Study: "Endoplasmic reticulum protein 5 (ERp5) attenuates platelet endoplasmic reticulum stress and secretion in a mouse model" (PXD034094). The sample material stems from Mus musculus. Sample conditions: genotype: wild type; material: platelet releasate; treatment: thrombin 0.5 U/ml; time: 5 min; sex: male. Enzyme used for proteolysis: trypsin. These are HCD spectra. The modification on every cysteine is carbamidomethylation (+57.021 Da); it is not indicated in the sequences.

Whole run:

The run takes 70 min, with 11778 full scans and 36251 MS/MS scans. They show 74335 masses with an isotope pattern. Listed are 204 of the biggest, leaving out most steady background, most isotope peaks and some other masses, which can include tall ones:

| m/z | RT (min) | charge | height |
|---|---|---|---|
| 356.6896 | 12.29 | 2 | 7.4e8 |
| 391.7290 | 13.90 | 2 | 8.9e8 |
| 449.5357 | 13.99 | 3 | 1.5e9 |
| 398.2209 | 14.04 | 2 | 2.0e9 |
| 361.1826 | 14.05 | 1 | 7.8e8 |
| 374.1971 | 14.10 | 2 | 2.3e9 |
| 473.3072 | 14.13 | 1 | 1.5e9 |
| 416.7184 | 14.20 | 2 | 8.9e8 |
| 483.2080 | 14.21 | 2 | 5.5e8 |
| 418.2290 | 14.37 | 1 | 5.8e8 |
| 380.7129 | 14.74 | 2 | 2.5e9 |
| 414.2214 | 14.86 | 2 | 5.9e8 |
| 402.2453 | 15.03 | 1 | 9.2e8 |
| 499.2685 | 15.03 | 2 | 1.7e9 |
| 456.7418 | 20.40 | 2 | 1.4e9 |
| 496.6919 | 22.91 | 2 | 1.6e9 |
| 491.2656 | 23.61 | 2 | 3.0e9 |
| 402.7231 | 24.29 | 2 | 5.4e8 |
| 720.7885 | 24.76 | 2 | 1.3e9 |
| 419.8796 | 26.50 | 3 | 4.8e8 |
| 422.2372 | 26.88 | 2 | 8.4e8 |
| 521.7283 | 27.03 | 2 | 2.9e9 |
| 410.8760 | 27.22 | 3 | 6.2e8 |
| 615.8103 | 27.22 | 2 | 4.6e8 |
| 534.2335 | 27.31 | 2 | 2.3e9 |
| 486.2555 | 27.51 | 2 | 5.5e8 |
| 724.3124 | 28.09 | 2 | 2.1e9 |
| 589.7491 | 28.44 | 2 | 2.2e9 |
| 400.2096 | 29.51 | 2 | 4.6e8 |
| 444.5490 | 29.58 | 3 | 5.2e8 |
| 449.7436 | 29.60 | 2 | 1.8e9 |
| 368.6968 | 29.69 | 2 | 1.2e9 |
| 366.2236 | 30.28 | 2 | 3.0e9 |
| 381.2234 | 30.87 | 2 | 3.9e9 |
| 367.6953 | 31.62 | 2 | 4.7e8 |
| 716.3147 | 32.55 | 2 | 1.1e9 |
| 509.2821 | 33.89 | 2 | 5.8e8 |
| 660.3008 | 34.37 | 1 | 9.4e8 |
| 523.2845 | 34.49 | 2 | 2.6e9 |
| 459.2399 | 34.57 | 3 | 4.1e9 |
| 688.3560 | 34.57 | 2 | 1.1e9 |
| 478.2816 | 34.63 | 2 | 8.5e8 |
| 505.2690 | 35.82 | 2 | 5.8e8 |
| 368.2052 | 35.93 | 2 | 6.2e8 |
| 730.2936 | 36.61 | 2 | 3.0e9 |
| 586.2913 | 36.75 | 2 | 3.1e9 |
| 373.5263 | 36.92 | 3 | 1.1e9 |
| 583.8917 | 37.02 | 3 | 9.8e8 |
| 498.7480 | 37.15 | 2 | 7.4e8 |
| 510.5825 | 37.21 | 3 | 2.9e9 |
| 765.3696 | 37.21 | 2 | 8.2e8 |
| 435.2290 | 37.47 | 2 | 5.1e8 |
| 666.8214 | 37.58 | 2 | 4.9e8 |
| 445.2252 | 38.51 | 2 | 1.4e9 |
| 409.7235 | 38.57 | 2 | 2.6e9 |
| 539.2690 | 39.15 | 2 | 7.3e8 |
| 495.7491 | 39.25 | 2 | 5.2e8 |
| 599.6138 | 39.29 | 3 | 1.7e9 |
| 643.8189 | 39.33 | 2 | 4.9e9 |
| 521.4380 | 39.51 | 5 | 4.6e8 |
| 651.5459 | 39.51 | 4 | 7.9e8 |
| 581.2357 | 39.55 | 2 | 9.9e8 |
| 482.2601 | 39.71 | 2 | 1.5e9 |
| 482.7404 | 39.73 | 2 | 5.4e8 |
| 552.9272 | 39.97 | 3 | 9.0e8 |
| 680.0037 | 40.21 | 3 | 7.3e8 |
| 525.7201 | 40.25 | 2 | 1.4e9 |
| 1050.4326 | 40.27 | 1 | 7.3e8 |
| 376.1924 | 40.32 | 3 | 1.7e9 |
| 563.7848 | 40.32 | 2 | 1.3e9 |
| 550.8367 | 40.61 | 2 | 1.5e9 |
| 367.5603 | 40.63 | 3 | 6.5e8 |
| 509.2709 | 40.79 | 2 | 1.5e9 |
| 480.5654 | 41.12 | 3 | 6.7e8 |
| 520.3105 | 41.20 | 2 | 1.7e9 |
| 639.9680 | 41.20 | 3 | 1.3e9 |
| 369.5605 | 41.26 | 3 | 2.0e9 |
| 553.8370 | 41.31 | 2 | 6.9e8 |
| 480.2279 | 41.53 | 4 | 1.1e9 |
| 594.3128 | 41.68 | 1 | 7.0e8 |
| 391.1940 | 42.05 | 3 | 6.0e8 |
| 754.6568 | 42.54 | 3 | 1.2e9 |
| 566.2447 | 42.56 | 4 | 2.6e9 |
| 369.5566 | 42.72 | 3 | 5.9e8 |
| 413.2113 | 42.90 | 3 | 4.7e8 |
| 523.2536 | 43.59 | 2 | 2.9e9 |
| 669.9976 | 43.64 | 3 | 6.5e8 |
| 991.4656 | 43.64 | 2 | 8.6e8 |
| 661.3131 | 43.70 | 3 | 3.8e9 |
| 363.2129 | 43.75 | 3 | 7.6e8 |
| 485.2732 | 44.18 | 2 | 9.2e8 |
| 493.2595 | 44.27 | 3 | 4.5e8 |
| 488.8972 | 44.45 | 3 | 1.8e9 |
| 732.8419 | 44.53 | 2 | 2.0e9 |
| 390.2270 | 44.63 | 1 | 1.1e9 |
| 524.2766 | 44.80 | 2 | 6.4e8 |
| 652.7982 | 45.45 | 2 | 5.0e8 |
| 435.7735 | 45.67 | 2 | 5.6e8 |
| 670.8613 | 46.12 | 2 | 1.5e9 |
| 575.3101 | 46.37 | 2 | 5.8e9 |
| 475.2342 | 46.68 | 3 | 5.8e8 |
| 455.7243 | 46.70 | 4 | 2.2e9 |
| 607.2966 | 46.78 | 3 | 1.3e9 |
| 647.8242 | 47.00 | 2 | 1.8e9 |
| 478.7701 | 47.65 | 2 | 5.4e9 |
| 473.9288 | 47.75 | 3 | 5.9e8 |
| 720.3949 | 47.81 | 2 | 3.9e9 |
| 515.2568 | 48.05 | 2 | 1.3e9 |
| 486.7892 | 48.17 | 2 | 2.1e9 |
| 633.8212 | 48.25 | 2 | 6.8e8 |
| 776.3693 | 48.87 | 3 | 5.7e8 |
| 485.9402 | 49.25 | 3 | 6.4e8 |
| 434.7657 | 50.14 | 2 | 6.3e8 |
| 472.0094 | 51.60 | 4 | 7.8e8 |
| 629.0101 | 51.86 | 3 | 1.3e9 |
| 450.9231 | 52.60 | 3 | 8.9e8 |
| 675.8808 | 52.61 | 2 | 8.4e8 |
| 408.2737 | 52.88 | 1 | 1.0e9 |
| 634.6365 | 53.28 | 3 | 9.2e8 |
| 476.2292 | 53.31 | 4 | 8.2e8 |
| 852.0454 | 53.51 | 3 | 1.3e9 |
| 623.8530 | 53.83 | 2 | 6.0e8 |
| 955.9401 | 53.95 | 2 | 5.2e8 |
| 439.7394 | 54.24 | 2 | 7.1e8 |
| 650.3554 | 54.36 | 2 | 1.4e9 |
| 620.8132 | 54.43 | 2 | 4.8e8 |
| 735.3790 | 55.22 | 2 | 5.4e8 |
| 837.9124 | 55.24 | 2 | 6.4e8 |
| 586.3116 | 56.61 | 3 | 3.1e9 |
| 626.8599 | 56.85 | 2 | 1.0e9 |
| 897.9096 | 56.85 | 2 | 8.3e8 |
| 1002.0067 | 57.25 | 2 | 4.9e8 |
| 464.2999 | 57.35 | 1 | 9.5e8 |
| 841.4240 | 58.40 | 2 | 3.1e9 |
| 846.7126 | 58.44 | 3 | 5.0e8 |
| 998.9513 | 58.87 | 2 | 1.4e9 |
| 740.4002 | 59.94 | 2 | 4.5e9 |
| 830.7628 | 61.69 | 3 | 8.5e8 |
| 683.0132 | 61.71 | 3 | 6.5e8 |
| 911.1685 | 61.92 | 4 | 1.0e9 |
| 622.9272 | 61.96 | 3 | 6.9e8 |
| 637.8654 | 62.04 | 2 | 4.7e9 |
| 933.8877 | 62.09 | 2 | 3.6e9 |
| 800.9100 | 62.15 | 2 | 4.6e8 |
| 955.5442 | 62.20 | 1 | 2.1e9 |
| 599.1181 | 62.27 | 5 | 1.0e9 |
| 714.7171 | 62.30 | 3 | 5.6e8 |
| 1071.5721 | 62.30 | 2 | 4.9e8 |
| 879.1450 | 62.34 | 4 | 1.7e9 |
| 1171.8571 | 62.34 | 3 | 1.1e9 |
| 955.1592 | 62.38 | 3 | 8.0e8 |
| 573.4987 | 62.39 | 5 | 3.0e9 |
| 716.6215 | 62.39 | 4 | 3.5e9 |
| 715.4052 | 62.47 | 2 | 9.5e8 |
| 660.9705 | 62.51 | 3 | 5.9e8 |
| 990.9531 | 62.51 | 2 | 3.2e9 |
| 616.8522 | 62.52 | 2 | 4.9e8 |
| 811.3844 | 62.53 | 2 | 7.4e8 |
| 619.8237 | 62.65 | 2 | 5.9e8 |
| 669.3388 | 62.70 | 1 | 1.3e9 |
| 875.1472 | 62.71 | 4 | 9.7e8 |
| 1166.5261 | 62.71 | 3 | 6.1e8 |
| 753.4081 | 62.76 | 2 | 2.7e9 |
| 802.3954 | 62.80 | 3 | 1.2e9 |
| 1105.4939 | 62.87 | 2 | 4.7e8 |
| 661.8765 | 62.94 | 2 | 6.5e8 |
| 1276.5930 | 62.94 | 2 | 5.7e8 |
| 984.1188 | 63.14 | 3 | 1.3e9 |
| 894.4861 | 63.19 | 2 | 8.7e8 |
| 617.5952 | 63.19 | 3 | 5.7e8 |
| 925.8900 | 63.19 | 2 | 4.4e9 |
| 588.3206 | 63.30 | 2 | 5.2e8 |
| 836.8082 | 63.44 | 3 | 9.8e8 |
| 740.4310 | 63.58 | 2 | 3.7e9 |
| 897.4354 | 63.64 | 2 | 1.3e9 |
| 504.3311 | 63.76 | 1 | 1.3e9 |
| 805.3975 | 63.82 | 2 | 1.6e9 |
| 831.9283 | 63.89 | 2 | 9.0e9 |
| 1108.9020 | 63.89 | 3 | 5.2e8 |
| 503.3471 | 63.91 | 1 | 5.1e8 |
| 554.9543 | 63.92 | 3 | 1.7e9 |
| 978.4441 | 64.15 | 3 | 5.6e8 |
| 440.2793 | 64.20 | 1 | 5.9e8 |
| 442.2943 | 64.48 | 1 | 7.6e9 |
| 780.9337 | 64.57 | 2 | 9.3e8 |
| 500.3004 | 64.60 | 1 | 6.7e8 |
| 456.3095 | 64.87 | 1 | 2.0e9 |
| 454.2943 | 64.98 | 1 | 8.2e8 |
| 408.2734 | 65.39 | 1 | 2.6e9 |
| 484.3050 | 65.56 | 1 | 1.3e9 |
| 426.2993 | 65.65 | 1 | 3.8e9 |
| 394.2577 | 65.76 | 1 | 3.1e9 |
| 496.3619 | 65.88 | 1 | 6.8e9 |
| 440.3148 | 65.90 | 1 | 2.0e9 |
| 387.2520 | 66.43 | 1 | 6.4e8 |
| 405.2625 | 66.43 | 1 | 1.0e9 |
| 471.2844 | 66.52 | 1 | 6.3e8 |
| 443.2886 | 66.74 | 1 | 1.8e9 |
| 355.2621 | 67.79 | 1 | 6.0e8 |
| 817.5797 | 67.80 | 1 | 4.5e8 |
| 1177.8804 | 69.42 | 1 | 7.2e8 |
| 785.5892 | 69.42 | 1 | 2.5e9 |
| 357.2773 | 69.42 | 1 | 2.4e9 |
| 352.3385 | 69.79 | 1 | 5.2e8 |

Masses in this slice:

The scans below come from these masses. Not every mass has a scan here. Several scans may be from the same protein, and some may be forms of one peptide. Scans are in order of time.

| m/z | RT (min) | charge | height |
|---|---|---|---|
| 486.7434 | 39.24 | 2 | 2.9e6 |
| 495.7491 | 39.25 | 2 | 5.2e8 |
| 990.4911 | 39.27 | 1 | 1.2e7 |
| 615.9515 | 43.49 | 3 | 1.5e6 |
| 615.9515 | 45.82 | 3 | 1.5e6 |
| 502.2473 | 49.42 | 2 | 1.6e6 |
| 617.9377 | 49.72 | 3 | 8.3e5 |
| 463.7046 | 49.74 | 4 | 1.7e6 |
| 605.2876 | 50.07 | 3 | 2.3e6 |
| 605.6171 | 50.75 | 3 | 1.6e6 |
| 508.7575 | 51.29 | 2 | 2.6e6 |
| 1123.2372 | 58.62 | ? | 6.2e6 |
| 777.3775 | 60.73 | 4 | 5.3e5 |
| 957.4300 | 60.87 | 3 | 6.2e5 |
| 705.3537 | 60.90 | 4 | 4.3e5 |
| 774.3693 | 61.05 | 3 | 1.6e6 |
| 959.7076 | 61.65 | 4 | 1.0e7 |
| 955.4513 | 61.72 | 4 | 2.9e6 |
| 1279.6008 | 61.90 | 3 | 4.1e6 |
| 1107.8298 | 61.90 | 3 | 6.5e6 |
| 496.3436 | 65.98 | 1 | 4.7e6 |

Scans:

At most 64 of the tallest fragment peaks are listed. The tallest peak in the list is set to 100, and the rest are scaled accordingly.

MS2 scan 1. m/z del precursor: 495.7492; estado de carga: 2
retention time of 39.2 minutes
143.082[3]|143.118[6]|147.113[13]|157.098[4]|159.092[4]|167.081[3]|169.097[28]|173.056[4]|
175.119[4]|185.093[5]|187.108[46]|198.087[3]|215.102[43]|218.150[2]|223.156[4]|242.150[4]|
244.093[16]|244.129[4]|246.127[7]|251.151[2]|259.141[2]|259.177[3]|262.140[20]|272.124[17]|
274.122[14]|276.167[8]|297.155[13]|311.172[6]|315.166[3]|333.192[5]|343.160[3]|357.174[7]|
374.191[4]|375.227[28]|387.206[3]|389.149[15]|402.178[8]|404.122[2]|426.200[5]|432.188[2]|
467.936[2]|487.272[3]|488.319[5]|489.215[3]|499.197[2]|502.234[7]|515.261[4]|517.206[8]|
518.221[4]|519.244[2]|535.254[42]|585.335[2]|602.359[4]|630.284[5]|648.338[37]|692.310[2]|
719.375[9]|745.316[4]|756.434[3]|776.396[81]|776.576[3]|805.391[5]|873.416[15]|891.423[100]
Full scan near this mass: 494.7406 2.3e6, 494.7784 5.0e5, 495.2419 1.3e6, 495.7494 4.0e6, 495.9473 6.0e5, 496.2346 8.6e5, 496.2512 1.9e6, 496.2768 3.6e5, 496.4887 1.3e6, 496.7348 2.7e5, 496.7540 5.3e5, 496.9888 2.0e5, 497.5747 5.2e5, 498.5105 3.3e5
Identified fragments: y1 +K at 147.113; y2 +D at 262.140; y3 +L at 375.227; y4 +C at 535.254; y5 +L at 648.338; y6 +A at 719.375; y7 +G at 776.396; y8 +D at 891.423; b2 +VD at 215.102; b3 +G at 272.124; b4 +A at 343.160; y8-H2O at 873.416; a2 at 187.108; a3 at 244.129; a4 at 315.166; int DG at 173.056; int GAL at 242.150; int DGA at 244.093; int LC-CO at 246.127; int LC at 274.122; int DGAL at 357.174; int LCL at 387.206; int CLD at 389.149; int GALC at 402.178; int LCLD at 502.234
Putative peptide: VDGALCLDK [firm, 99%]

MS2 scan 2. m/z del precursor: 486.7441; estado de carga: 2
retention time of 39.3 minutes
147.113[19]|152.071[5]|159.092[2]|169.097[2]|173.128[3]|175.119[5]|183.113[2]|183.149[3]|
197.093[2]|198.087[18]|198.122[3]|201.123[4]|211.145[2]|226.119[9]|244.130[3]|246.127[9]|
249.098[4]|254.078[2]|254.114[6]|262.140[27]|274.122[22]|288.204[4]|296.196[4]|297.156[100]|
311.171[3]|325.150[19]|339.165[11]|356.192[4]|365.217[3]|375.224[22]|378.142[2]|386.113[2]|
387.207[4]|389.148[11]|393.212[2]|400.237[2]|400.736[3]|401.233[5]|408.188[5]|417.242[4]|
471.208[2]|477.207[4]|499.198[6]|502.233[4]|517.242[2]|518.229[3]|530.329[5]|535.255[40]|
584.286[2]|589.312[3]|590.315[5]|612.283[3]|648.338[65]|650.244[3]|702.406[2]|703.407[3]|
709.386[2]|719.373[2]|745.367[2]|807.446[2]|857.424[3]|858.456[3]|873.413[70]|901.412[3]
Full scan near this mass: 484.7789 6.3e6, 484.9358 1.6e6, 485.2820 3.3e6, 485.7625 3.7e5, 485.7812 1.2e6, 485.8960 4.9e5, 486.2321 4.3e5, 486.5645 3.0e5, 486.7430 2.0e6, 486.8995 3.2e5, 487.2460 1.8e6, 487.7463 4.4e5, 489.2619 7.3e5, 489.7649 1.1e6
Compared with scan 1, this peptide measures about 18.01 Da lighter. The peaks in common include scan 1's y1, y2, y3, y4, y5 and y6. Shifted by that mass: scan 1's b2 to 197.093, b3 to 254.114, b4 to 325.150, y8 to 873.413.
Identified fragments: y1 +K at 147.113; y2 +D at 262.140; y3 +L at 375.224; y4 +C at 535.255; y5 +L at 648.338; y6 +A at 719.373; y8 +D(-18.01)G at 873.413; b2 +VD(-18.01) at 197.093; b3 +G at 254.114; b4 +A at 325.150; y2-H2O at 244.130; y4-H2O at 517.242; y4-NH3 at 518.229; a2 at 169.097; a3 at 226.119; a4 at 297.156; int LC-CO at 246.127; int LC at 274.122; int D(-18.01)GAL at 339.165; int LCL at 387.207; int CLD at 389.148; int LCLD at 502.233
Putative peptide: VD(-18.01)GALCLDK [good, 90%]

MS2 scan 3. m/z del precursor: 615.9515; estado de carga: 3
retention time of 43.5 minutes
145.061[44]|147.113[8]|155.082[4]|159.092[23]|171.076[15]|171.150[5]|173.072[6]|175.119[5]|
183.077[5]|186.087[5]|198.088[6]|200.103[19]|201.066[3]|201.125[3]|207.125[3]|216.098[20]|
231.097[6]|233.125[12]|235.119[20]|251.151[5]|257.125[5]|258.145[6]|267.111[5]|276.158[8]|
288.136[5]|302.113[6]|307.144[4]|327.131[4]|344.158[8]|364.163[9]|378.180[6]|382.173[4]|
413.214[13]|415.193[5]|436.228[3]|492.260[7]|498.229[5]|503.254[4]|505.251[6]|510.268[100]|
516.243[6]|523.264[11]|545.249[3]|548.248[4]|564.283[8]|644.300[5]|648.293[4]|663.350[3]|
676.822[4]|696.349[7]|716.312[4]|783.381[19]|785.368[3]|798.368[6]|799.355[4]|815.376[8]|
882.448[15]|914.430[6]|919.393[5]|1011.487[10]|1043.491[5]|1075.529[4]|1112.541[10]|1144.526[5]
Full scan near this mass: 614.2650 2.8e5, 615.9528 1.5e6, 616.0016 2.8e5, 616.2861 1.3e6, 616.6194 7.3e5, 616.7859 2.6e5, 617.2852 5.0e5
Identified fragments: y1 +K at 147.113; y2 +E at 276.158; y3 +H at 413.214; y4 +P at 510.268; y5 +W at 696.349; y6 +S at 783.381; y7 +V at 882.448; y8 +E at 1011.487; y9 +T at 1112.541; b2 +SG at 145.061; b3 +A at 216.098; b4 +Q at 344.158; b5 +A at 415.193; b6 +T at 516.243; y2-H2O at 258.145; y4-H2O at 492.260; b3-H2O at 198.088; b4-NH3 at 327.131; b6-H2O at 498.229; int AQ at 200.103; int PH-CO at 207.125; int TE at 231.097; int PH at 235.119; int GAQ at 257.125; int HE at 267.111; int PHE at 364.163; imm. W at 159.092
Putative peptide: SGAQATW(+31.99)TEVSWPHEK [good, 85%]

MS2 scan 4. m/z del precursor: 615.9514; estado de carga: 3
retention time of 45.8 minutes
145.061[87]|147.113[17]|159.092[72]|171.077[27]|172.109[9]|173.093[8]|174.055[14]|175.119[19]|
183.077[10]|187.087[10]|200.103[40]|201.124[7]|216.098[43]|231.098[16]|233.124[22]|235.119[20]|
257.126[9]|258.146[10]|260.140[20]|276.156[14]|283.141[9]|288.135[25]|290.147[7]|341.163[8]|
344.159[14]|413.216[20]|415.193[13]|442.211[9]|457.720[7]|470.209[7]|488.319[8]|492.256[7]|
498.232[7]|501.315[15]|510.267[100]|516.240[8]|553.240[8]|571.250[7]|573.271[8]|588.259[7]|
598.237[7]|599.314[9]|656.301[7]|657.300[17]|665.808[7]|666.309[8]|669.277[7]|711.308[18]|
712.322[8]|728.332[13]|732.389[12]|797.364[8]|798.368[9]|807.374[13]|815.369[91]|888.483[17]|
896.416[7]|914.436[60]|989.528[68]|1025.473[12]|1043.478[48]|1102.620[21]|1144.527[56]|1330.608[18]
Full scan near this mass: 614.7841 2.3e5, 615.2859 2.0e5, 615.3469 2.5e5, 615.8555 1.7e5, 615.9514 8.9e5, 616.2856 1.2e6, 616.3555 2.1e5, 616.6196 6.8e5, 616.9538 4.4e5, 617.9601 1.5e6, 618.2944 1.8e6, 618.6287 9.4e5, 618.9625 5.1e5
Same precursor as scan 3, but 2 min later. A modification may sit on another residue here, which would move the fragments between the two sites. The peaks in common include scan 3's b3, b4, b5, b6, y1, y2, y3 and y4.
Identified fragments: y1 +K at 147.113; y2 +E at 276.156; y3 +H at 413.216; y4 +P at 510.267; y5 +W(+31.99) at 728.332; y6 +S at 815.369; y7 +V at 914.436; y7(2+) at 457.720; y8 +E at 1043.478; y9 +T at 1144.527; y10 +W at 1330.608; y10(2+) at 665.808; b2 +SG at 145.061; b3 +A at 216.098; b4 +Q at 344.159; b5 +A at 415.193; b6 +T at 516.240; y2-H2O at 258.146; y4-H2O at 492.256; y5-NH3 at 711.308; y6-H2O at 797.364; y8-H2O at 1025.473; y10-NH3(2+) at 657.300; b6-H2O at 498.232; int AQ-CO at 172.109; int AT at 173.093; int AQ at 200.103; int TE at 231.098; int PH at 235.119; int GAQ at 257.126; int TW-CO at 260.140; int TW at 288.135; imm. W at 159.092; y10(2+) 13C at 666.309
Putative peptide: SGAQATWTEVSW(+31.99)PHEK [good, 90%]

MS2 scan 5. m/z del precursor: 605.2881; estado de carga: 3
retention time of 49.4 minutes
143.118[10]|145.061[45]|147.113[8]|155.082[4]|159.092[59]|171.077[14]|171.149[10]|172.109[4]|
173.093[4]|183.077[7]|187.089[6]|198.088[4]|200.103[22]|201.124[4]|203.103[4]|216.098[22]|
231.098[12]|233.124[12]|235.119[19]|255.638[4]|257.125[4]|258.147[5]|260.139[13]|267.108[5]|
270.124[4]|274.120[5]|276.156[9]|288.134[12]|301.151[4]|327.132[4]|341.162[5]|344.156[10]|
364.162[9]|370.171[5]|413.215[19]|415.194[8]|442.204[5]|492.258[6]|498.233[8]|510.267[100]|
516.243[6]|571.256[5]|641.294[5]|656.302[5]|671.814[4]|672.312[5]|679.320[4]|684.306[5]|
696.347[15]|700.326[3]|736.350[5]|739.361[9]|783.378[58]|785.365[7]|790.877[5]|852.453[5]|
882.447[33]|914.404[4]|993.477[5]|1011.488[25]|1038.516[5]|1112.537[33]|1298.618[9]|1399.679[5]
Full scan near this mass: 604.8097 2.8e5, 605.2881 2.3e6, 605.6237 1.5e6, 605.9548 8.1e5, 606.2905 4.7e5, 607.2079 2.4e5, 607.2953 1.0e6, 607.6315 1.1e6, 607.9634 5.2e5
Against scan 4, the neutral mass is about 31.99 Da lighter. The peaks in common include that scan's b3, b4, b5, b6, y1, y2, y3 and y4. Moved by the same mass: scan 4's y5 to 696.347, y6 to 783.378, y7 to 882.447, y8 to 1011.488, y9 to 1112.537.
Identified fragments: y1 +K at 147.113; y2 +E at 276.156; y3 +H at 413.215; y4 +P at 510.267; y4(2+) at 255.638; y5 +W at 696.347; y6 +S at 783.378; y7 +V at 882.447; y8 +E at 1011.488; y9 +T at 1112.537; y10 +W at 1298.618; b2 +SG at 145.061; b3 +A at 216.098; b4 +Q at 344.156; b5 +A at 415.194; b6 +T at 516.243; y2-H2O at 258.147; y4-H2O at 492.258; y5-NH3 at 679.320; y8-H2O at 993.477; y10-NH3(2+) at 641.294; y13-H2O(2+) at 790.877; b3-H2O at 198.088; b4-NH3 at 327.132; b6-H2O at 498.233; b7-H2O at 684.306; b8-H2O at 785.365; b9-H2O at 914.404; int AT-H2O at 155.082; int AQ-CO at 172.109; int AT at 173.093; int AQ at 200.103; int TE-CO at 203.103; int TE at 231.098; int PH at 235.119; int GAQ at 257.125; int TW-CO at 260.139; int HE at 267.108; int TW-H2O at 270.124; int SW at 274.120; int TW at 288.134; int QAT at 301.151; int PHE at 364.162; imm. W at 159.092
Putative peptide: SGAQATWTEVSWPHEK [firm, 99%]

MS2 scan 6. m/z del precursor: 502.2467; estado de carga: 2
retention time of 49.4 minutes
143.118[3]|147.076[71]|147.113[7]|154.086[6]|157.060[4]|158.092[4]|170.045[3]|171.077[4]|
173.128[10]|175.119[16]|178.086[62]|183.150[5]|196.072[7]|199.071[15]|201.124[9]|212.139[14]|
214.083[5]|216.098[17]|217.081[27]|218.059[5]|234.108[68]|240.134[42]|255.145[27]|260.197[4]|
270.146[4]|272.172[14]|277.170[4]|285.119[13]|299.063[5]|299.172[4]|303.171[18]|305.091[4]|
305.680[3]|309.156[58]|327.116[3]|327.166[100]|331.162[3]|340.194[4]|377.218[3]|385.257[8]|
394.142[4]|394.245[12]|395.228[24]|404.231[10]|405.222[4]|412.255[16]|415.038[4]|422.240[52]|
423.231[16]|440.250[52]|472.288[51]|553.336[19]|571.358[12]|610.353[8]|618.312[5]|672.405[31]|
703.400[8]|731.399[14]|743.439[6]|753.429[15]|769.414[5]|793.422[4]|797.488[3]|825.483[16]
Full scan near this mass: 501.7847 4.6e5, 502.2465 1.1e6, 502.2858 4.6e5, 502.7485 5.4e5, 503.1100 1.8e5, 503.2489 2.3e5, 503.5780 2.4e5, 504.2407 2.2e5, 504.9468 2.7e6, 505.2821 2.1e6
Identified fragments: y1 +Q at 147.076; y2 +S at 234.108; y3 +C at 394.142; b2 +(+26.02)-VN at 240.134; b3 +S at 327.166; b4 +I at 440.250; b5 +L at 553.336; b6 +G at 610.353; y2-H2O at 216.098; y2-NH3 at 217.081; b3-H2O at 309.156; b4-H2O at 422.240; a2 at 212.139; a3 at 299.172; a4 at 412.255; int SI-CO at 173.128; int SI at 201.124; int GC at 218.059; int GCS at 305.091
Putative peptide: (+26.02)-VNSILGCSQ [good, 90%]

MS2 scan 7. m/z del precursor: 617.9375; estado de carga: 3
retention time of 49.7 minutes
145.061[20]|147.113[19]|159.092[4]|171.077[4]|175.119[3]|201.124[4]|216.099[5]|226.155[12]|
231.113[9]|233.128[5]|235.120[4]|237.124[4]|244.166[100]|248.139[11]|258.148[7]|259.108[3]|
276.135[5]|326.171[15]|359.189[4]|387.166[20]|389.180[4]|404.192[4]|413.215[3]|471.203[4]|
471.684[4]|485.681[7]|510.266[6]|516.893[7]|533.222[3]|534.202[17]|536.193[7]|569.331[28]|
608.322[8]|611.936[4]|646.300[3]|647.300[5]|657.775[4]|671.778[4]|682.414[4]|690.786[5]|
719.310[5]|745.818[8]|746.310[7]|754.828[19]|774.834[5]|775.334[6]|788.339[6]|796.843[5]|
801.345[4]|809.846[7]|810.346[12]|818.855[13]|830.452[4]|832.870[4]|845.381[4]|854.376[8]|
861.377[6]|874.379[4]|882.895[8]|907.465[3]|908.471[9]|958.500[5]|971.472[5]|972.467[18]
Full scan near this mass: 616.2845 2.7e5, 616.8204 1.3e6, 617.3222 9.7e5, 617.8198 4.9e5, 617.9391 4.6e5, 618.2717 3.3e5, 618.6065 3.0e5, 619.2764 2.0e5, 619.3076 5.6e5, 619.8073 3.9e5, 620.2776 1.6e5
Against scan 5, the neutral mass is about 37.95 Da heavier. The peaks in common include scan 5's b2, b3, y1, y3 and y4.
Identified fragments: y1 +K at 147.113; y3 +HE at 413.215; y4 +P at 510.266; y11(2+) at 719.310; y12(2+) +A at 754.828; y13(2+) +Q at 818.855; y14(2+) +A at 854.376; y15(2+) +G at 882.895; b2 +SG at 145.061; b3 +A at 216.099; y2-H2O at 258.148; y12-H2O(2+) at 745.818; y12-NH3(2+) at 746.310; y13-H2O(2+) at 809.846; y13-NH3(2+) at 810.346; y15-NH3(2+) at 874.379; p-H2O(3+) at 611.936; int TWT at 389.180; imm. W at 159.092
Putative peptide: SGAQATWTEVSWPHEK with a calcium ion in place of two protons (+37.947 Da) (unlocalised) [good, 90%]

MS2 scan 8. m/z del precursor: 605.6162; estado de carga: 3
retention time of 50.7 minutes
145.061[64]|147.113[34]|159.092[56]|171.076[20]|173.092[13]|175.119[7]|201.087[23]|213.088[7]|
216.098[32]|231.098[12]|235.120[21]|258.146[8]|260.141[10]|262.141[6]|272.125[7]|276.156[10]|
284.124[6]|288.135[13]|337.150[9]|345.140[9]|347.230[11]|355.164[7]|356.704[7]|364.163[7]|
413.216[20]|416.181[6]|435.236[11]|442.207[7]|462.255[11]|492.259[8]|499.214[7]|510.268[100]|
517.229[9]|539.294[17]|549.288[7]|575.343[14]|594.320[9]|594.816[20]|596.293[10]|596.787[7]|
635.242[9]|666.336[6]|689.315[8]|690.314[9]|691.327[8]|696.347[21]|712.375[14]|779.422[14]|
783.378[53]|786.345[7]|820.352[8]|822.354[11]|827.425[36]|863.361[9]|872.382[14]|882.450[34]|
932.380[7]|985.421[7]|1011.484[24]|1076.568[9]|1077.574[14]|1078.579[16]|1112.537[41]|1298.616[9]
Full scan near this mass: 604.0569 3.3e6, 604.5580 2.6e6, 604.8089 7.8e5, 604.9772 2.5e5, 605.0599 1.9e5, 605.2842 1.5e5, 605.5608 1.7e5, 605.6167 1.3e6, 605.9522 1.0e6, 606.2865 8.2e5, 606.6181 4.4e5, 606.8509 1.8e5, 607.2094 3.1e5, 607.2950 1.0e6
Relative to scan 5, the neutral mass is about 0.98 Da heavier. Shared peaks include scan 5's y3, y4, y5, y6, y7, y8, y9 and y10. Moved by the same mass: that scan's b4 to 345.140, b5 to 416.181, b6 to 517.229.
Identified fragments: y1 +K at 147.113; y2 +E at 276.156; y3 +H at 413.216; y4 +P at 510.268; y5 +W at 696.347; y6 +S at 783.378; y7 +V at 882.450; y8 +E at 1011.484; y9 +T at 1112.537; y10 +W at 1298.616; b2 +SG at 145.061; b3 +A at 216.098; b4 +Q(+0.98) at 345.140; b5 +A at 416.181; b6 +T at 517.229; y2-H2O at 258.146; y4-H2O at 492.259; y11-H2O(2+) at 691.327; b6-H2O at 499.214; b8-H2O at 786.345; int AT at 173.092; int AQ(+0.98) at 201.087; int TE-H2O at 213.088; int TE at 231.098; int PH at 235.120; int TW-CO at 260.141; int AQ(+0.98)A at 272.125; int TW at 288.135; int PHE at 364.163; imm. W at 159.092
Putative peptide: SGAQ(+0.98)ATWTEVSWPHEK [firm, 99%]

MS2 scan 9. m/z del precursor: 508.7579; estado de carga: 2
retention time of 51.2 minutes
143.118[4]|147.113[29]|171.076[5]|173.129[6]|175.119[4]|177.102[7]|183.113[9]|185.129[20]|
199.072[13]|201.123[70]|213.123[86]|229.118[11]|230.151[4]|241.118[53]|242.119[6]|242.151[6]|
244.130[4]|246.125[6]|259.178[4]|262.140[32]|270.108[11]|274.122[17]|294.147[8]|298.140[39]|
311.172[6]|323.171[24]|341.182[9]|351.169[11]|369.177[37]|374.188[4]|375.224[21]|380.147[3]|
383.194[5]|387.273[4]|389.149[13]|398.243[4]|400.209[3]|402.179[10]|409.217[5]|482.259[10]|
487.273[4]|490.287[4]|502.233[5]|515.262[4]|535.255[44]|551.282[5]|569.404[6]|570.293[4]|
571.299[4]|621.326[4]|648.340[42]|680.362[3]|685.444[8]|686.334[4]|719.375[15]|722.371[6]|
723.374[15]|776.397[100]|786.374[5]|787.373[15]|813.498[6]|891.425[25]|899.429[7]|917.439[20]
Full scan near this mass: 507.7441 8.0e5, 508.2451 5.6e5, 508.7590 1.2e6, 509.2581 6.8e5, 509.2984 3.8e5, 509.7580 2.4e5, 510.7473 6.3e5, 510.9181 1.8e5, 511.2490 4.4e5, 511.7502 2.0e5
Relative to scan 1, the neutral mass is about 26.02 Da heavier. The peaks in common include scan 1's y1, y2, y3, y4, y5, y6, y7 and y8. Shifted by that mass: scan 1's b2 to 241.118, b3 to 298.140, b4 to 369.177.
Identified fragments: y1 +K at 147.113; y2 +D at 262.140; y3 +L at 375.224; y4 +C at 535.255; y5 +L at 648.340; y6 +A at 719.375; y7 +G at 776.397; y8 +D at 891.425; b2 +(+26.02)-VD at 241.118; b3 +G at 298.140; b4 +A at 369.177; b5 +L at 482.259; y2-H2O at 244.130; b4-H2O at 351.169; a2 at 213.123; a4 at 341.182; int AL at 185.129; int LD-CO at 201.123; int LD at 229.118; int GAL at 242.151; int LC-CO at 246.125; int LC at 274.122; int CLD at 389.149; int GALC at 402.179; int LCLD at 502.233
Putative peptide: (+26.02)-VDGALCLDK [good, 85%]

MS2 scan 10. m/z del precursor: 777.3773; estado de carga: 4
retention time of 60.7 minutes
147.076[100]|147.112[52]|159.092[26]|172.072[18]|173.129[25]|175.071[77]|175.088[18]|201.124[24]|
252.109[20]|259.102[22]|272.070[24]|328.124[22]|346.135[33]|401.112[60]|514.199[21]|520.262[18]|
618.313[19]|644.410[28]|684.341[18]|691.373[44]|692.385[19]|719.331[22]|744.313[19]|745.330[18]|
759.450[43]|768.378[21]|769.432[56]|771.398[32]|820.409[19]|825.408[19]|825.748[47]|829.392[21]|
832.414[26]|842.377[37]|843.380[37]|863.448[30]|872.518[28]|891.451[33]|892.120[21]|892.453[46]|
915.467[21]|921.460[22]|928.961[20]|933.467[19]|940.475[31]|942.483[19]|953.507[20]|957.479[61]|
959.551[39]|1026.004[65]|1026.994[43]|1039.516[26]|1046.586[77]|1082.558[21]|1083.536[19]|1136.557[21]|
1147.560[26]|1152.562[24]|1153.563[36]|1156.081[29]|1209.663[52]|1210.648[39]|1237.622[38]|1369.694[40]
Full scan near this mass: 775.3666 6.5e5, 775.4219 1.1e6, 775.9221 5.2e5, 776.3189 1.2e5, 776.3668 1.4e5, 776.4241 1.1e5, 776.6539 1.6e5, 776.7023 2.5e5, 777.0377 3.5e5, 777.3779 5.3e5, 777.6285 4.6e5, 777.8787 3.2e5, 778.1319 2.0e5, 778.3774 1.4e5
Identified fragments: y1 +K at 147.112; y6 at 644.410; y7 +D at 759.450; y8 +I at 872.518; y9 +S at 959.551; y10 +S at 1046.586; y11 +Y at 1209.663; y12 +C at 1369.694; y16(2+) at 928.961; y17(2+) +G at 957.479; y18(2+) +H at 1026.004; y18(3+) at 684.341; y19(2+) +I at 1082.558; y20(2+) +F at 1156.081; y21(2+) +Y at 1237.622; y21(3+) at 825.408; y23(3+) +SL at 892.120; b2 +SS at 175.071; b4 +NG at 346.135; y2-NH3 at 201.124; y20-NH3(2+) at 1147.560; b4-H2O at 328.124; a2 at 147.076; int NG at 172.072; int SNG at 259.102; y21(3+) 13C at 825.748; y23(3+) 13C at 892.453
Putative peptide: SSNGSSLYFIHGPNLYCYSSIDKLNAAK [firm, 99%]

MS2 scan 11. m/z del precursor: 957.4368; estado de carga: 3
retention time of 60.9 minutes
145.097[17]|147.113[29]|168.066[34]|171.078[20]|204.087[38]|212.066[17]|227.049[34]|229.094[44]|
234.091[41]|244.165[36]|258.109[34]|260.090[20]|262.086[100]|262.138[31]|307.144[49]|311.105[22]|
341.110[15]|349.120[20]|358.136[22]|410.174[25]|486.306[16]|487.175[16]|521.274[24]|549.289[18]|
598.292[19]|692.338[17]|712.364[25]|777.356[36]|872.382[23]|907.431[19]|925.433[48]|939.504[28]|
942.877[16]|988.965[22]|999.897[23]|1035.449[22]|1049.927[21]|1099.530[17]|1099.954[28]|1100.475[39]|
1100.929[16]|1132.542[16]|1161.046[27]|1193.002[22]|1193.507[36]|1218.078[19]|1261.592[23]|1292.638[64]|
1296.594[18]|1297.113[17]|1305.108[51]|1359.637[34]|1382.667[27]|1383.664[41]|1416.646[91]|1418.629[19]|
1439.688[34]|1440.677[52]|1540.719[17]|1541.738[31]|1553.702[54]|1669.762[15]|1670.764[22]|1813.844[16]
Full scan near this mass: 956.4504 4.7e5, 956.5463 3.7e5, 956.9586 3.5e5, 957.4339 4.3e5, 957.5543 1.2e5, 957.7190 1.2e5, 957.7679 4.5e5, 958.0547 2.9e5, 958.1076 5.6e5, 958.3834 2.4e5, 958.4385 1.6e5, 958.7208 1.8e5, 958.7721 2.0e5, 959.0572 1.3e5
Identified fragments: y1 +K at 147.113; y2 +D at 262.138; y5 +SSI at 549.289; y6 +Y at 712.364; y7 +C at 872.382; y8 +Y at 1035.449; y11 +PNL at 1359.637; y12 +G at 1416.646; y13 +H at 1553.702; y13(2+) at 777.356; y15 +FI at 1813.844; y15(2+) at 907.431; y16(2+) +Y at 988.965; y19(2+) +SSL at 1132.542; y20(2+) +G at 1161.046; y21(2+) +N at 1218.078; y22(2+) +S at 1261.592; y23(2+) +S at 1305.108; b2 +TC at 262.086; b3 +S at 349.120; y23-NH3(2+) at 1296.594; a2 at 234.091
Putative peptide: TCSSNGSSLYFIHGPNLYCYSSIDK [good, 90%]

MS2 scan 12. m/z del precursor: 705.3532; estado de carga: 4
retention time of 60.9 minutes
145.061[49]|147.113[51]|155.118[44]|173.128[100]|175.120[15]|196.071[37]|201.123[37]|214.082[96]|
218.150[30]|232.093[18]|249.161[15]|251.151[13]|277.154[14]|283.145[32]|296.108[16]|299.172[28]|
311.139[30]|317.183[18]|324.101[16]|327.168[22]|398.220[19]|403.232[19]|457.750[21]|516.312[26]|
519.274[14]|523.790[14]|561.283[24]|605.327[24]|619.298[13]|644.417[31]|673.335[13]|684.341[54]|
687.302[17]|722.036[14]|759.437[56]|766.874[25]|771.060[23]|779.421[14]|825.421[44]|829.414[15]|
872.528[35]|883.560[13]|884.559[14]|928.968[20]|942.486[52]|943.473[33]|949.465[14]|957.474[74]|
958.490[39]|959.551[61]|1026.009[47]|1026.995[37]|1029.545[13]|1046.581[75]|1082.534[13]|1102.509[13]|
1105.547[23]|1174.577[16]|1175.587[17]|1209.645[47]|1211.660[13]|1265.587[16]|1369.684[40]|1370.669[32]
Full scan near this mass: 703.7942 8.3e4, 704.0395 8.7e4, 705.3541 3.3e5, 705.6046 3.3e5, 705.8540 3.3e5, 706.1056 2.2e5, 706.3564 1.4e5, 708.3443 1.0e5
Against scan 10, this peptide measures about 288.10 Da lighter. Shared peaks include that scan's y11, y12, y16(2+), y17(2+), y18(2+), y18(3+), y19(2+) and y21(3+).
Identified fragments: y1 +K at 147.113; y2 +A at 218.150; y4 +NA at 403.232; y5 +L at 516.312; y6 +K at 644.417; y7 +D at 759.437; y8 +I at 872.528; y9 +S at 959.551; y10 +S at 1046.581; y10(2+) at 523.790; y11 +Y at 1209.645; y11(2+) at 605.327; y12 +C at 1369.684; y13(2+) +Y at 766.874; y16(2+) +PNL at 928.968; y17(2+) +G at 957.474; y18(2+) +H at 1026.009; y18(3+) at 684.341; y19(2+) +I at 1082.534; y19(3+) at 722.036; y20(3+) +F at 771.060; y21(3+) +Y at 825.421; b2 +GS at 145.061; b3 +S at 232.093; b22(2+) at 1265.587; y2-NH3 at 201.123; y10-NH3 at 1029.545; b3-H2O at 214.082; b4-H2O at 327.168; int LY-CO at 249.161; int IH at 251.151; int LY at 277.154; int YF-CO at 283.145; int YC-CO at 296.108; int LNA at 299.172; int YF at 311.139; int YC at 324.101; int FIH at 398.220; int YFIH at 561.283
Putative peptide: GSSLYFIHGPNLYCYSSIDKLNAAK [firm, 99%]

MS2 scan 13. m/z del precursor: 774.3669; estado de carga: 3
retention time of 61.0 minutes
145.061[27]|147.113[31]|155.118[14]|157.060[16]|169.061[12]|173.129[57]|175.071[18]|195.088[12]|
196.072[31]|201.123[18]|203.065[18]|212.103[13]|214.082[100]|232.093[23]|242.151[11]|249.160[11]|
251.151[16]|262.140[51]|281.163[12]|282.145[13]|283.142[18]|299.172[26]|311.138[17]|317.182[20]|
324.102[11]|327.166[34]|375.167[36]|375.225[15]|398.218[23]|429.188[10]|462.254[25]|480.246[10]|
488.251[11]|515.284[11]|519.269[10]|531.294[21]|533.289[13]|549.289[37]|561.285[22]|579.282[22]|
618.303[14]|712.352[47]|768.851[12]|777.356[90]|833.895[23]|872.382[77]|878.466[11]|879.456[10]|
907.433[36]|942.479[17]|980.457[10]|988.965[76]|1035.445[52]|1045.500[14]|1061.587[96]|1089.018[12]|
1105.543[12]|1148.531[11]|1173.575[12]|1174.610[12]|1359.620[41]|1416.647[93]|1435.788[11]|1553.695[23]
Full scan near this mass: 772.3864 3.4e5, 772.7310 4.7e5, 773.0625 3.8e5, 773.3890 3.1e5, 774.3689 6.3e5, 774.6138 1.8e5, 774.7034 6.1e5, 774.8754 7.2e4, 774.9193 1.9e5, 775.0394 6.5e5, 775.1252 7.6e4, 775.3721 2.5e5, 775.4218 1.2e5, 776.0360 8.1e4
Against scan 12, this peptide measures about 497.30 Da lighter. Recurring here: scan 12's b2, b3 and y1. Moved by the same mass: scan 12's y7 to 262.140 (y2 here), y8 to 375.225 (y3 here), y9 to 462.254 (y4 here), y10 to 549.289 (y5 here), y11 to 712.352 (y6 here).
Identified fragments: y1 +K at 147.113; y2 +D at 262.140; y3 +I at 375.225; y4 +S at 462.254; y5 +S at 549.289; y6 +Y at 712.352; y7 +C at 872.382; y8 +Y at 1035.445; y9 +L at 1148.531; y11 +PN at 1359.620; y12 +G at 1416.647; y13 +H at 1553.695; y13(2+) at 777.356; y14(2+) +I at 833.895; y15(2+) +F at 907.433; y16(2+) +Y at 988.965; y17(2+) +L at 1045.500; y18(2+) +S at 1089.018; b2 +GS at 145.061; b3 +S at 232.093; b11 at 1173.575; y13-NH3(2+) at 768.851; y16-NH3(2+) at 980.457; b3-H2O at 214.082; b4-H2O at 327.166; int SS-H2O at 157.060; int SL-CO at 173.129; int SS at 175.071; int HG at 195.088; int SL at 201.123; int PN at 212.103; int IH at 251.151; int YF-CO at 283.142; int YF at 311.138; int YC at 324.102; int FIH at 398.218; int PNLY at 488.251; int YFIH at 561.285
Putative peptide: GSSLYFIHGPNLYCYSSIDK [firm, 99%]

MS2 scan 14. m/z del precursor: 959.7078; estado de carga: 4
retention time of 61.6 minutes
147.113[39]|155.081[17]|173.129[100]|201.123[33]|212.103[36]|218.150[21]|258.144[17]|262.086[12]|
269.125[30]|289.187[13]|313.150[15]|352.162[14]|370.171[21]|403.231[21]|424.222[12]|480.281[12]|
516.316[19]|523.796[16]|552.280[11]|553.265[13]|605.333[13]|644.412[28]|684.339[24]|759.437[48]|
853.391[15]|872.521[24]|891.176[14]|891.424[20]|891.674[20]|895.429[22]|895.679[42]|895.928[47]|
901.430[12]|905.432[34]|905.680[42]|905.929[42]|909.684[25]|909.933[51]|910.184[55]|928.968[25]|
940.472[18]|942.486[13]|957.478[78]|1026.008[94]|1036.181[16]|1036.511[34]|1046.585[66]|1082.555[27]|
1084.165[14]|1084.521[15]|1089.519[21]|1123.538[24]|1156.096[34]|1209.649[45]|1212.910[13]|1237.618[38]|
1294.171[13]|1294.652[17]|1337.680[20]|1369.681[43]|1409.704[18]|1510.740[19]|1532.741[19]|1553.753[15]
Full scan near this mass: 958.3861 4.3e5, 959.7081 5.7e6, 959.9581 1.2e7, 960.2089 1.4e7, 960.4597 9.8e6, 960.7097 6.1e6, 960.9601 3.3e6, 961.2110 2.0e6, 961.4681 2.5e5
Compared with scan 10, the neutral mass is about 729.32 Da heavier. The peaks in common include that scan's y12, y16(2+), y17(2+), y18(2+), y18(3+), y19(2+), y20(2+) and y21(2+).
Identified fragments: y1 +K at 147.113; y2 +A at 218.150; y3 +A at 289.187; y4 +N at 403.231; y5 +L at 516.316; y6 +K at 644.412; y7 +D at 759.437; y8 +I at 872.521; y9(2+) +S at 480.281; y10 +S at 1046.585; y10(2+) at 523.796; y11 +Y at 1209.649; y11(2+) at 605.333; y12 +C at 1369.681; y13 +Y at 1532.741; y16(2+) +PNL at 928.968; y17(2+) +G at 957.478; y18(2+) +H at 1026.008; y18(3+) at 684.339; y19(2+) +I at 1082.555; y20(2+) +F at 1156.096; y21(2+) +Y at 1237.618; y22(2+) +L at 1294.171; y23(2+) +S at 1337.680; y25(2+) +GS at 1409.704; y28(2+) +SSN at 1553.753; y28(3+) at 1036.181; y29(3+) +C at 1089.519; y32(4+) +PNT at 895.429; y33(4+) +G at 909.684; b2 +SL at 201.123; b3 +G at 258.144; b6-H2O at 552.280; b6-NH3 at 553.265; a2 at 173.129; int GP at 155.081; int PN at 212.103; int TC at 262.086; int GPN at 269.125; int PNT at 313.150; int GPNT at 370.171; int LYF at 424.222; y32(4+) 13C at 895.679; y32(4+) 13C2 at 895.928; y33(4+) 13C at 909.933; y33(4+) 13C2 at 910.184; y28(3+) 13C at 1036.511
Putative peptide: SLGPNTCSSNGSSLYFIHGPNLYCYSSIDKLNAAK [firm, 99%]

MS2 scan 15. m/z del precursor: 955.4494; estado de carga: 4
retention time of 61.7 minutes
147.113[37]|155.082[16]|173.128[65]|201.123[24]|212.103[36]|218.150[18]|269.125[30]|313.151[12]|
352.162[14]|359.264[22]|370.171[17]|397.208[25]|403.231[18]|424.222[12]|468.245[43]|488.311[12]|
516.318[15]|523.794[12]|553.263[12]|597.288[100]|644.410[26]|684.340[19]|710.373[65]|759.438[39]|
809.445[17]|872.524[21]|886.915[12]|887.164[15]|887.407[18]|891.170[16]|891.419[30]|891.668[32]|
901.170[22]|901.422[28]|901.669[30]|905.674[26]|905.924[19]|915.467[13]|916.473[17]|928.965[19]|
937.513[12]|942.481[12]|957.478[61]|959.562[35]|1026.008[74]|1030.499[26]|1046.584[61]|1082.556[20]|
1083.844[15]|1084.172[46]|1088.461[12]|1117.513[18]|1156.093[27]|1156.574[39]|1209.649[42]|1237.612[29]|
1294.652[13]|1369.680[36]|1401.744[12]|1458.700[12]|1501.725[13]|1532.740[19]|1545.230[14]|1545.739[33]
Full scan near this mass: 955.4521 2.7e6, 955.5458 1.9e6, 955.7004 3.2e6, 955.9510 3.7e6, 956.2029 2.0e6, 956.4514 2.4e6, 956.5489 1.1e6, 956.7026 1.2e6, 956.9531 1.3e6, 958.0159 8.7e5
Identified fragments: y1 +K at 147.113; y2 +A at 218.150; y4 +NA at 403.231; y5 +L at 516.318; y6 +K at 644.410; y7 +D at 759.438; y8 +I at 872.524; y9 +S at 959.562; y10 +S at 1046.584; y10(2+) at 523.794; y11 +Y at 1209.649; y12 +C at 1369.680; y13 +Y at 1532.740; y16(2+) +PNL at 928.965; y17(2+) +G at 957.478; y18(2+) +H at 1026.008; y18(3+) at 684.340; y19(2+) +I at 1082.556; y20(2+) +F at 1156.093; y21(2+) +Y at 1237.612; y27(2+) at 1501.725; y28(2+) +S at 1545.230; y28(3+) at 1030.499; y29(3+) +C at 1083.844; y30(3+) +T at 1117.513; y32(4+) +PN at 891.170; b2 +SL at 201.123; b6-NH3 at 553.263; a2 at 173.128; int GP at 155.082; int PN at 212.103; int GPN at 269.125; int PNT at 313.151; int GPNT at 370.171; int LYF at 424.222; y32(4+) 13C at 891.419; y32(4+) 13C2 at 891.668; y29(3+) 13C at 1084.172; y28(2+) 13C at 1545.739
Putative peptide: SLGPNTCSSN(-17.03)GSSLYFIHGPNLYCYSSIDKLNAAK [tentative, 50%]; SLGPN(-17.03)TCSSNGSSLYFIHGPNLYCYSSIDKLNAAK [speculative, 20%]

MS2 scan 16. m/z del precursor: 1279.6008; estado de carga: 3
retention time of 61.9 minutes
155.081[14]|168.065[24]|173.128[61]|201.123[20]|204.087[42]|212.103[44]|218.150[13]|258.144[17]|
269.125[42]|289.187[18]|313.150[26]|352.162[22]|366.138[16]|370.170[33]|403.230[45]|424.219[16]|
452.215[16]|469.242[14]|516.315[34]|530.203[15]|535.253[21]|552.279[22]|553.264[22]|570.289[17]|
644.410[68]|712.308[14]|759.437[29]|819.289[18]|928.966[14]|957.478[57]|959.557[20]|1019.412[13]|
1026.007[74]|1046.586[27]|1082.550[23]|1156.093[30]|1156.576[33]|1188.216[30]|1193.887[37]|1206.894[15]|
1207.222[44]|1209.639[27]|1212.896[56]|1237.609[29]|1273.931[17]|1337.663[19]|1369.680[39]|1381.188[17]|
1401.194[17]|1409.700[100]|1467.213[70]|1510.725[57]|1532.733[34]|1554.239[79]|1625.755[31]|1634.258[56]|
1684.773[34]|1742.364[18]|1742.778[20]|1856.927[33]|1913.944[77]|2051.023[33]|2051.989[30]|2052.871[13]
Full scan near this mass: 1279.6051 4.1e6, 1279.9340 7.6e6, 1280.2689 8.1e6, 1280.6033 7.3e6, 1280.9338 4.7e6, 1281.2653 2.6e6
Relative to scan 14, the neutral mass is about 0.98 Da heavier. Shared peaks include that scan's y16(2+), y17(2+), y18(2+), y19(2+), y20(2+), y21(2+), y23(2+) and y25(2+). Shifted by that mass, divided by the ion's charge: scan 14's y28(2+) to 1554.239.
Identified fragments: y2 +AK at 218.150; y3 +A at 289.187; y4 +N at 403.230; y5 +L at 516.315; y6 +K at 644.410; y7 +D at 759.437; y9 +SI at 959.557; y10 +S at 1046.586; y11 +Y at 1209.639; y12 +C at 1369.680; y13 +Y at 1532.733; y16 +PNL at 1856.927; y16(2+) at 928.966; y17 +G at 1913.944; y17(2+) at 957.478; y18 +H at 2051.023; y18(2+) at 1026.007; y19(2+) +I at 1082.550; y20(2+) +F at 1156.093; y21(2+) +Y at 1237.609; y23(2+) +SL at 1337.663; y24(2+) +S at 1381.188; y25(2+) +G at 1409.700; y26(2+) +N(+0.98) at 1467.213; y27(2+) +S at 1510.725; y28(2+) +S at 1554.239; y29(2+) +C at 1634.258; y30(2+) +T at 1684.773; y32(3+) +PN at 1193.887; y33(3+) +G at 1212.896; b2 +SL at 201.123; b3 +G at 258.144; b5 +PN at 469.242; b6 +T at 570.289; b10 at 1019.412; y25-NH3(2+) at 1401.194; y29-NH3(2+) at 1625.755; b5-NH3 at 452.215; b6-H2O at 552.279; b6-NH3 at 553.264; b7-H2O at 712.308; a2 at 173.128; p-NH3(3+) at 1273.931; int GP at 155.081; int PN at 212.103; int GPN at 269.125; int PNT at 313.150; int GPNT at 370.170
Putative peptide: SLGPNTCSSN(+0.98)GSSLYFIHGPNLYCYSSIDKLNAAK [firm, 99%]

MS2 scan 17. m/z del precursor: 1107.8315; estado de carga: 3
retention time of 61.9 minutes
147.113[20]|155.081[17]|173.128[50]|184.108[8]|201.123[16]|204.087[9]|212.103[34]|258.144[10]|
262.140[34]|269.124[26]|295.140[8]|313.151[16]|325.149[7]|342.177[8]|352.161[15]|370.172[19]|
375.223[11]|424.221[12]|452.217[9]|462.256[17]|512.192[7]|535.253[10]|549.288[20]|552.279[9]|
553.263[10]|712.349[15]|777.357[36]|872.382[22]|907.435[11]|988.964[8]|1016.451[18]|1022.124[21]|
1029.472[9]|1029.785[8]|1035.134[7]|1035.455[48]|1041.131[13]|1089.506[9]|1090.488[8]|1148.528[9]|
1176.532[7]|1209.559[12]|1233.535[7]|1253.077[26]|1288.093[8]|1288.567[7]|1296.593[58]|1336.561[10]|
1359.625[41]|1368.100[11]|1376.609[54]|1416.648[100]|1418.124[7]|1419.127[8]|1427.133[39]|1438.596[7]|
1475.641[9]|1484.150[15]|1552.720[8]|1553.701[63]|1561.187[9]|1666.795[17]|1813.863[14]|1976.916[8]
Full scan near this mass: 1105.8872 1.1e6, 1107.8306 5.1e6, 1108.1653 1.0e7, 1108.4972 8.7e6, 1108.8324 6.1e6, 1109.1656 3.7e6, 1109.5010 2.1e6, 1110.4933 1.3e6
Compared with scan 11, the neutral mass is about 451.18 Da heavier. Recurring here: that scan's y8, y11, y12, y13, y13(2+), y15, y15(2+) and y16(2+).
Identified fragments: y1 +K at 147.113; y2 +D at 262.140; y3 +I at 375.223; y4 +S at 462.256; y5 +S at 549.288; y6 +Y at 712.349; y7 +C at 872.382; y8 +Y at 1035.455; y9 +L at 1148.528; y11 +PN at 1359.625; y12 +G at 1416.648; y13 +H at 1553.701; y13(2+) at 777.357; y14 +I at 1666.795; y15 +F at 1813.863; y15(2+) at 907.435; y16 +Y at 1976.916; y16(2+) at 988.964; y21(2+) at 1209.559; y22(2+) +S at 1253.077; y23(2+) +S at 1296.593; y24(2+) +C at 1376.609; y25(2+) +T at 1427.133; y26(2+) +N at 1484.150; y27(3+) +P at 1022.124; y28(2+) +G at 1561.187; y28(3+) at 1041.131; b2 +SL at 201.123; b3 +G at 258.144; y24-NH3(2+) at 1368.100; y25-H2O(2+) at 1418.124; y26-NH3(2+) at 1475.641; b5-NH3 at 452.217; b6-H2O at 552.279; b6-NH3 at 553.263; a2 at 173.128; int GP at 155.081; int PN-CO at 184.108; int PN at 212.103; int GPN at 269.124; int PNT-H2O at 295.140; int PNT at 313.151; int GPNT at 370.172; int LYF at 424.221
Putative peptide: SLGPNTCSSN(-17.03)GSSLYFIHGPNLYCYSSIDK [fair, 70%]

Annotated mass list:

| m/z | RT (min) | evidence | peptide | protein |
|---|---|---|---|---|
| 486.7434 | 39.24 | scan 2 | VD(-18.01)GALCLDK | Hpx |
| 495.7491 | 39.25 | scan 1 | VDGALCLDK | Hpx |
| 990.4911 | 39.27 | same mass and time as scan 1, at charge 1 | VDGALCLDK | Hpx |
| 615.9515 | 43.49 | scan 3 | SGAQATW(+31.99)TEVSWPHEK | Hpx |
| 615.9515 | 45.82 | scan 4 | SGAQATWTEVSW(+31.99)PHEK | Hpx |
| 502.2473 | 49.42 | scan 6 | (+26.02)-VNSILGCSQ | Hpx |
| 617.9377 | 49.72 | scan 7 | SGAQATWTEVSWPHEK plus a calcium ion in place of two protons (+37.947 Da), site not determined | Hpx |
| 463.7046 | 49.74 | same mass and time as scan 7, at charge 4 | SGAQATWTEVSWPHEK with a calcium ion in place of two protons (+37.947 Da) (unlocalised) | Hpx |
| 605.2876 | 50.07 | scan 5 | SGAQATWTEVSWPHEK | Hpx |
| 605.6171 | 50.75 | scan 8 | SGAQ(+0.98)ATWTEVSWPHEK | Hpx |
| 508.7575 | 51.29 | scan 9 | (+26.02)-VDGALCLDK | Hpx |
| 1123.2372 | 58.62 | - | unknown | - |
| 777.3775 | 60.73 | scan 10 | SSNGSSLYFIHGPNLYCYSSIDKLNAAK | Hpx |
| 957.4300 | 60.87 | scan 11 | TCSSNGSSLYFIHGPNLYCYSSIDK | Hpx |
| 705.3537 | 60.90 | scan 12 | GSSLYFIHGPNLYCYSSIDKLNAAK | Hpx |
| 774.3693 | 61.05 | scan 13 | GSSLYFIHGPNLYCYSSIDK | Hpx |
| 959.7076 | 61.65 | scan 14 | SLGPNTCSSNGSSLYFIHGPNLYCYSSIDKLNAAK | Hpx |
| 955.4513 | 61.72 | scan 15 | SLGPNTCSSN(-17.03)GSSLYFIHGPNLYCYSSIDKLNAAK (only a guess) | Hpx, if the peptide is right |
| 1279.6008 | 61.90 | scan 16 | SLGPNTCSSN(+0.98)GSSLYFIHGPNLYCYSSIDKLNAAK | Hpx |
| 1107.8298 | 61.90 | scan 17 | SLGPNTCSSN(-17.03)GSSLYFIHGPNLYCYSSIDK (uncertain) | Hpx, if the peptide is right |
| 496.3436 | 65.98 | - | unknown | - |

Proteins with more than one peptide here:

- Scans 1, 2, 3, 4, 5, 6, 7, 8, 9, 10, 11, 12, 13, 14 and 16: 8 peptides of Hemopexin (Hpx, Q91X72). These scans cover residues 385-444 and 452-460 of its 460 residues. Scans 15 and 17 may belong here too.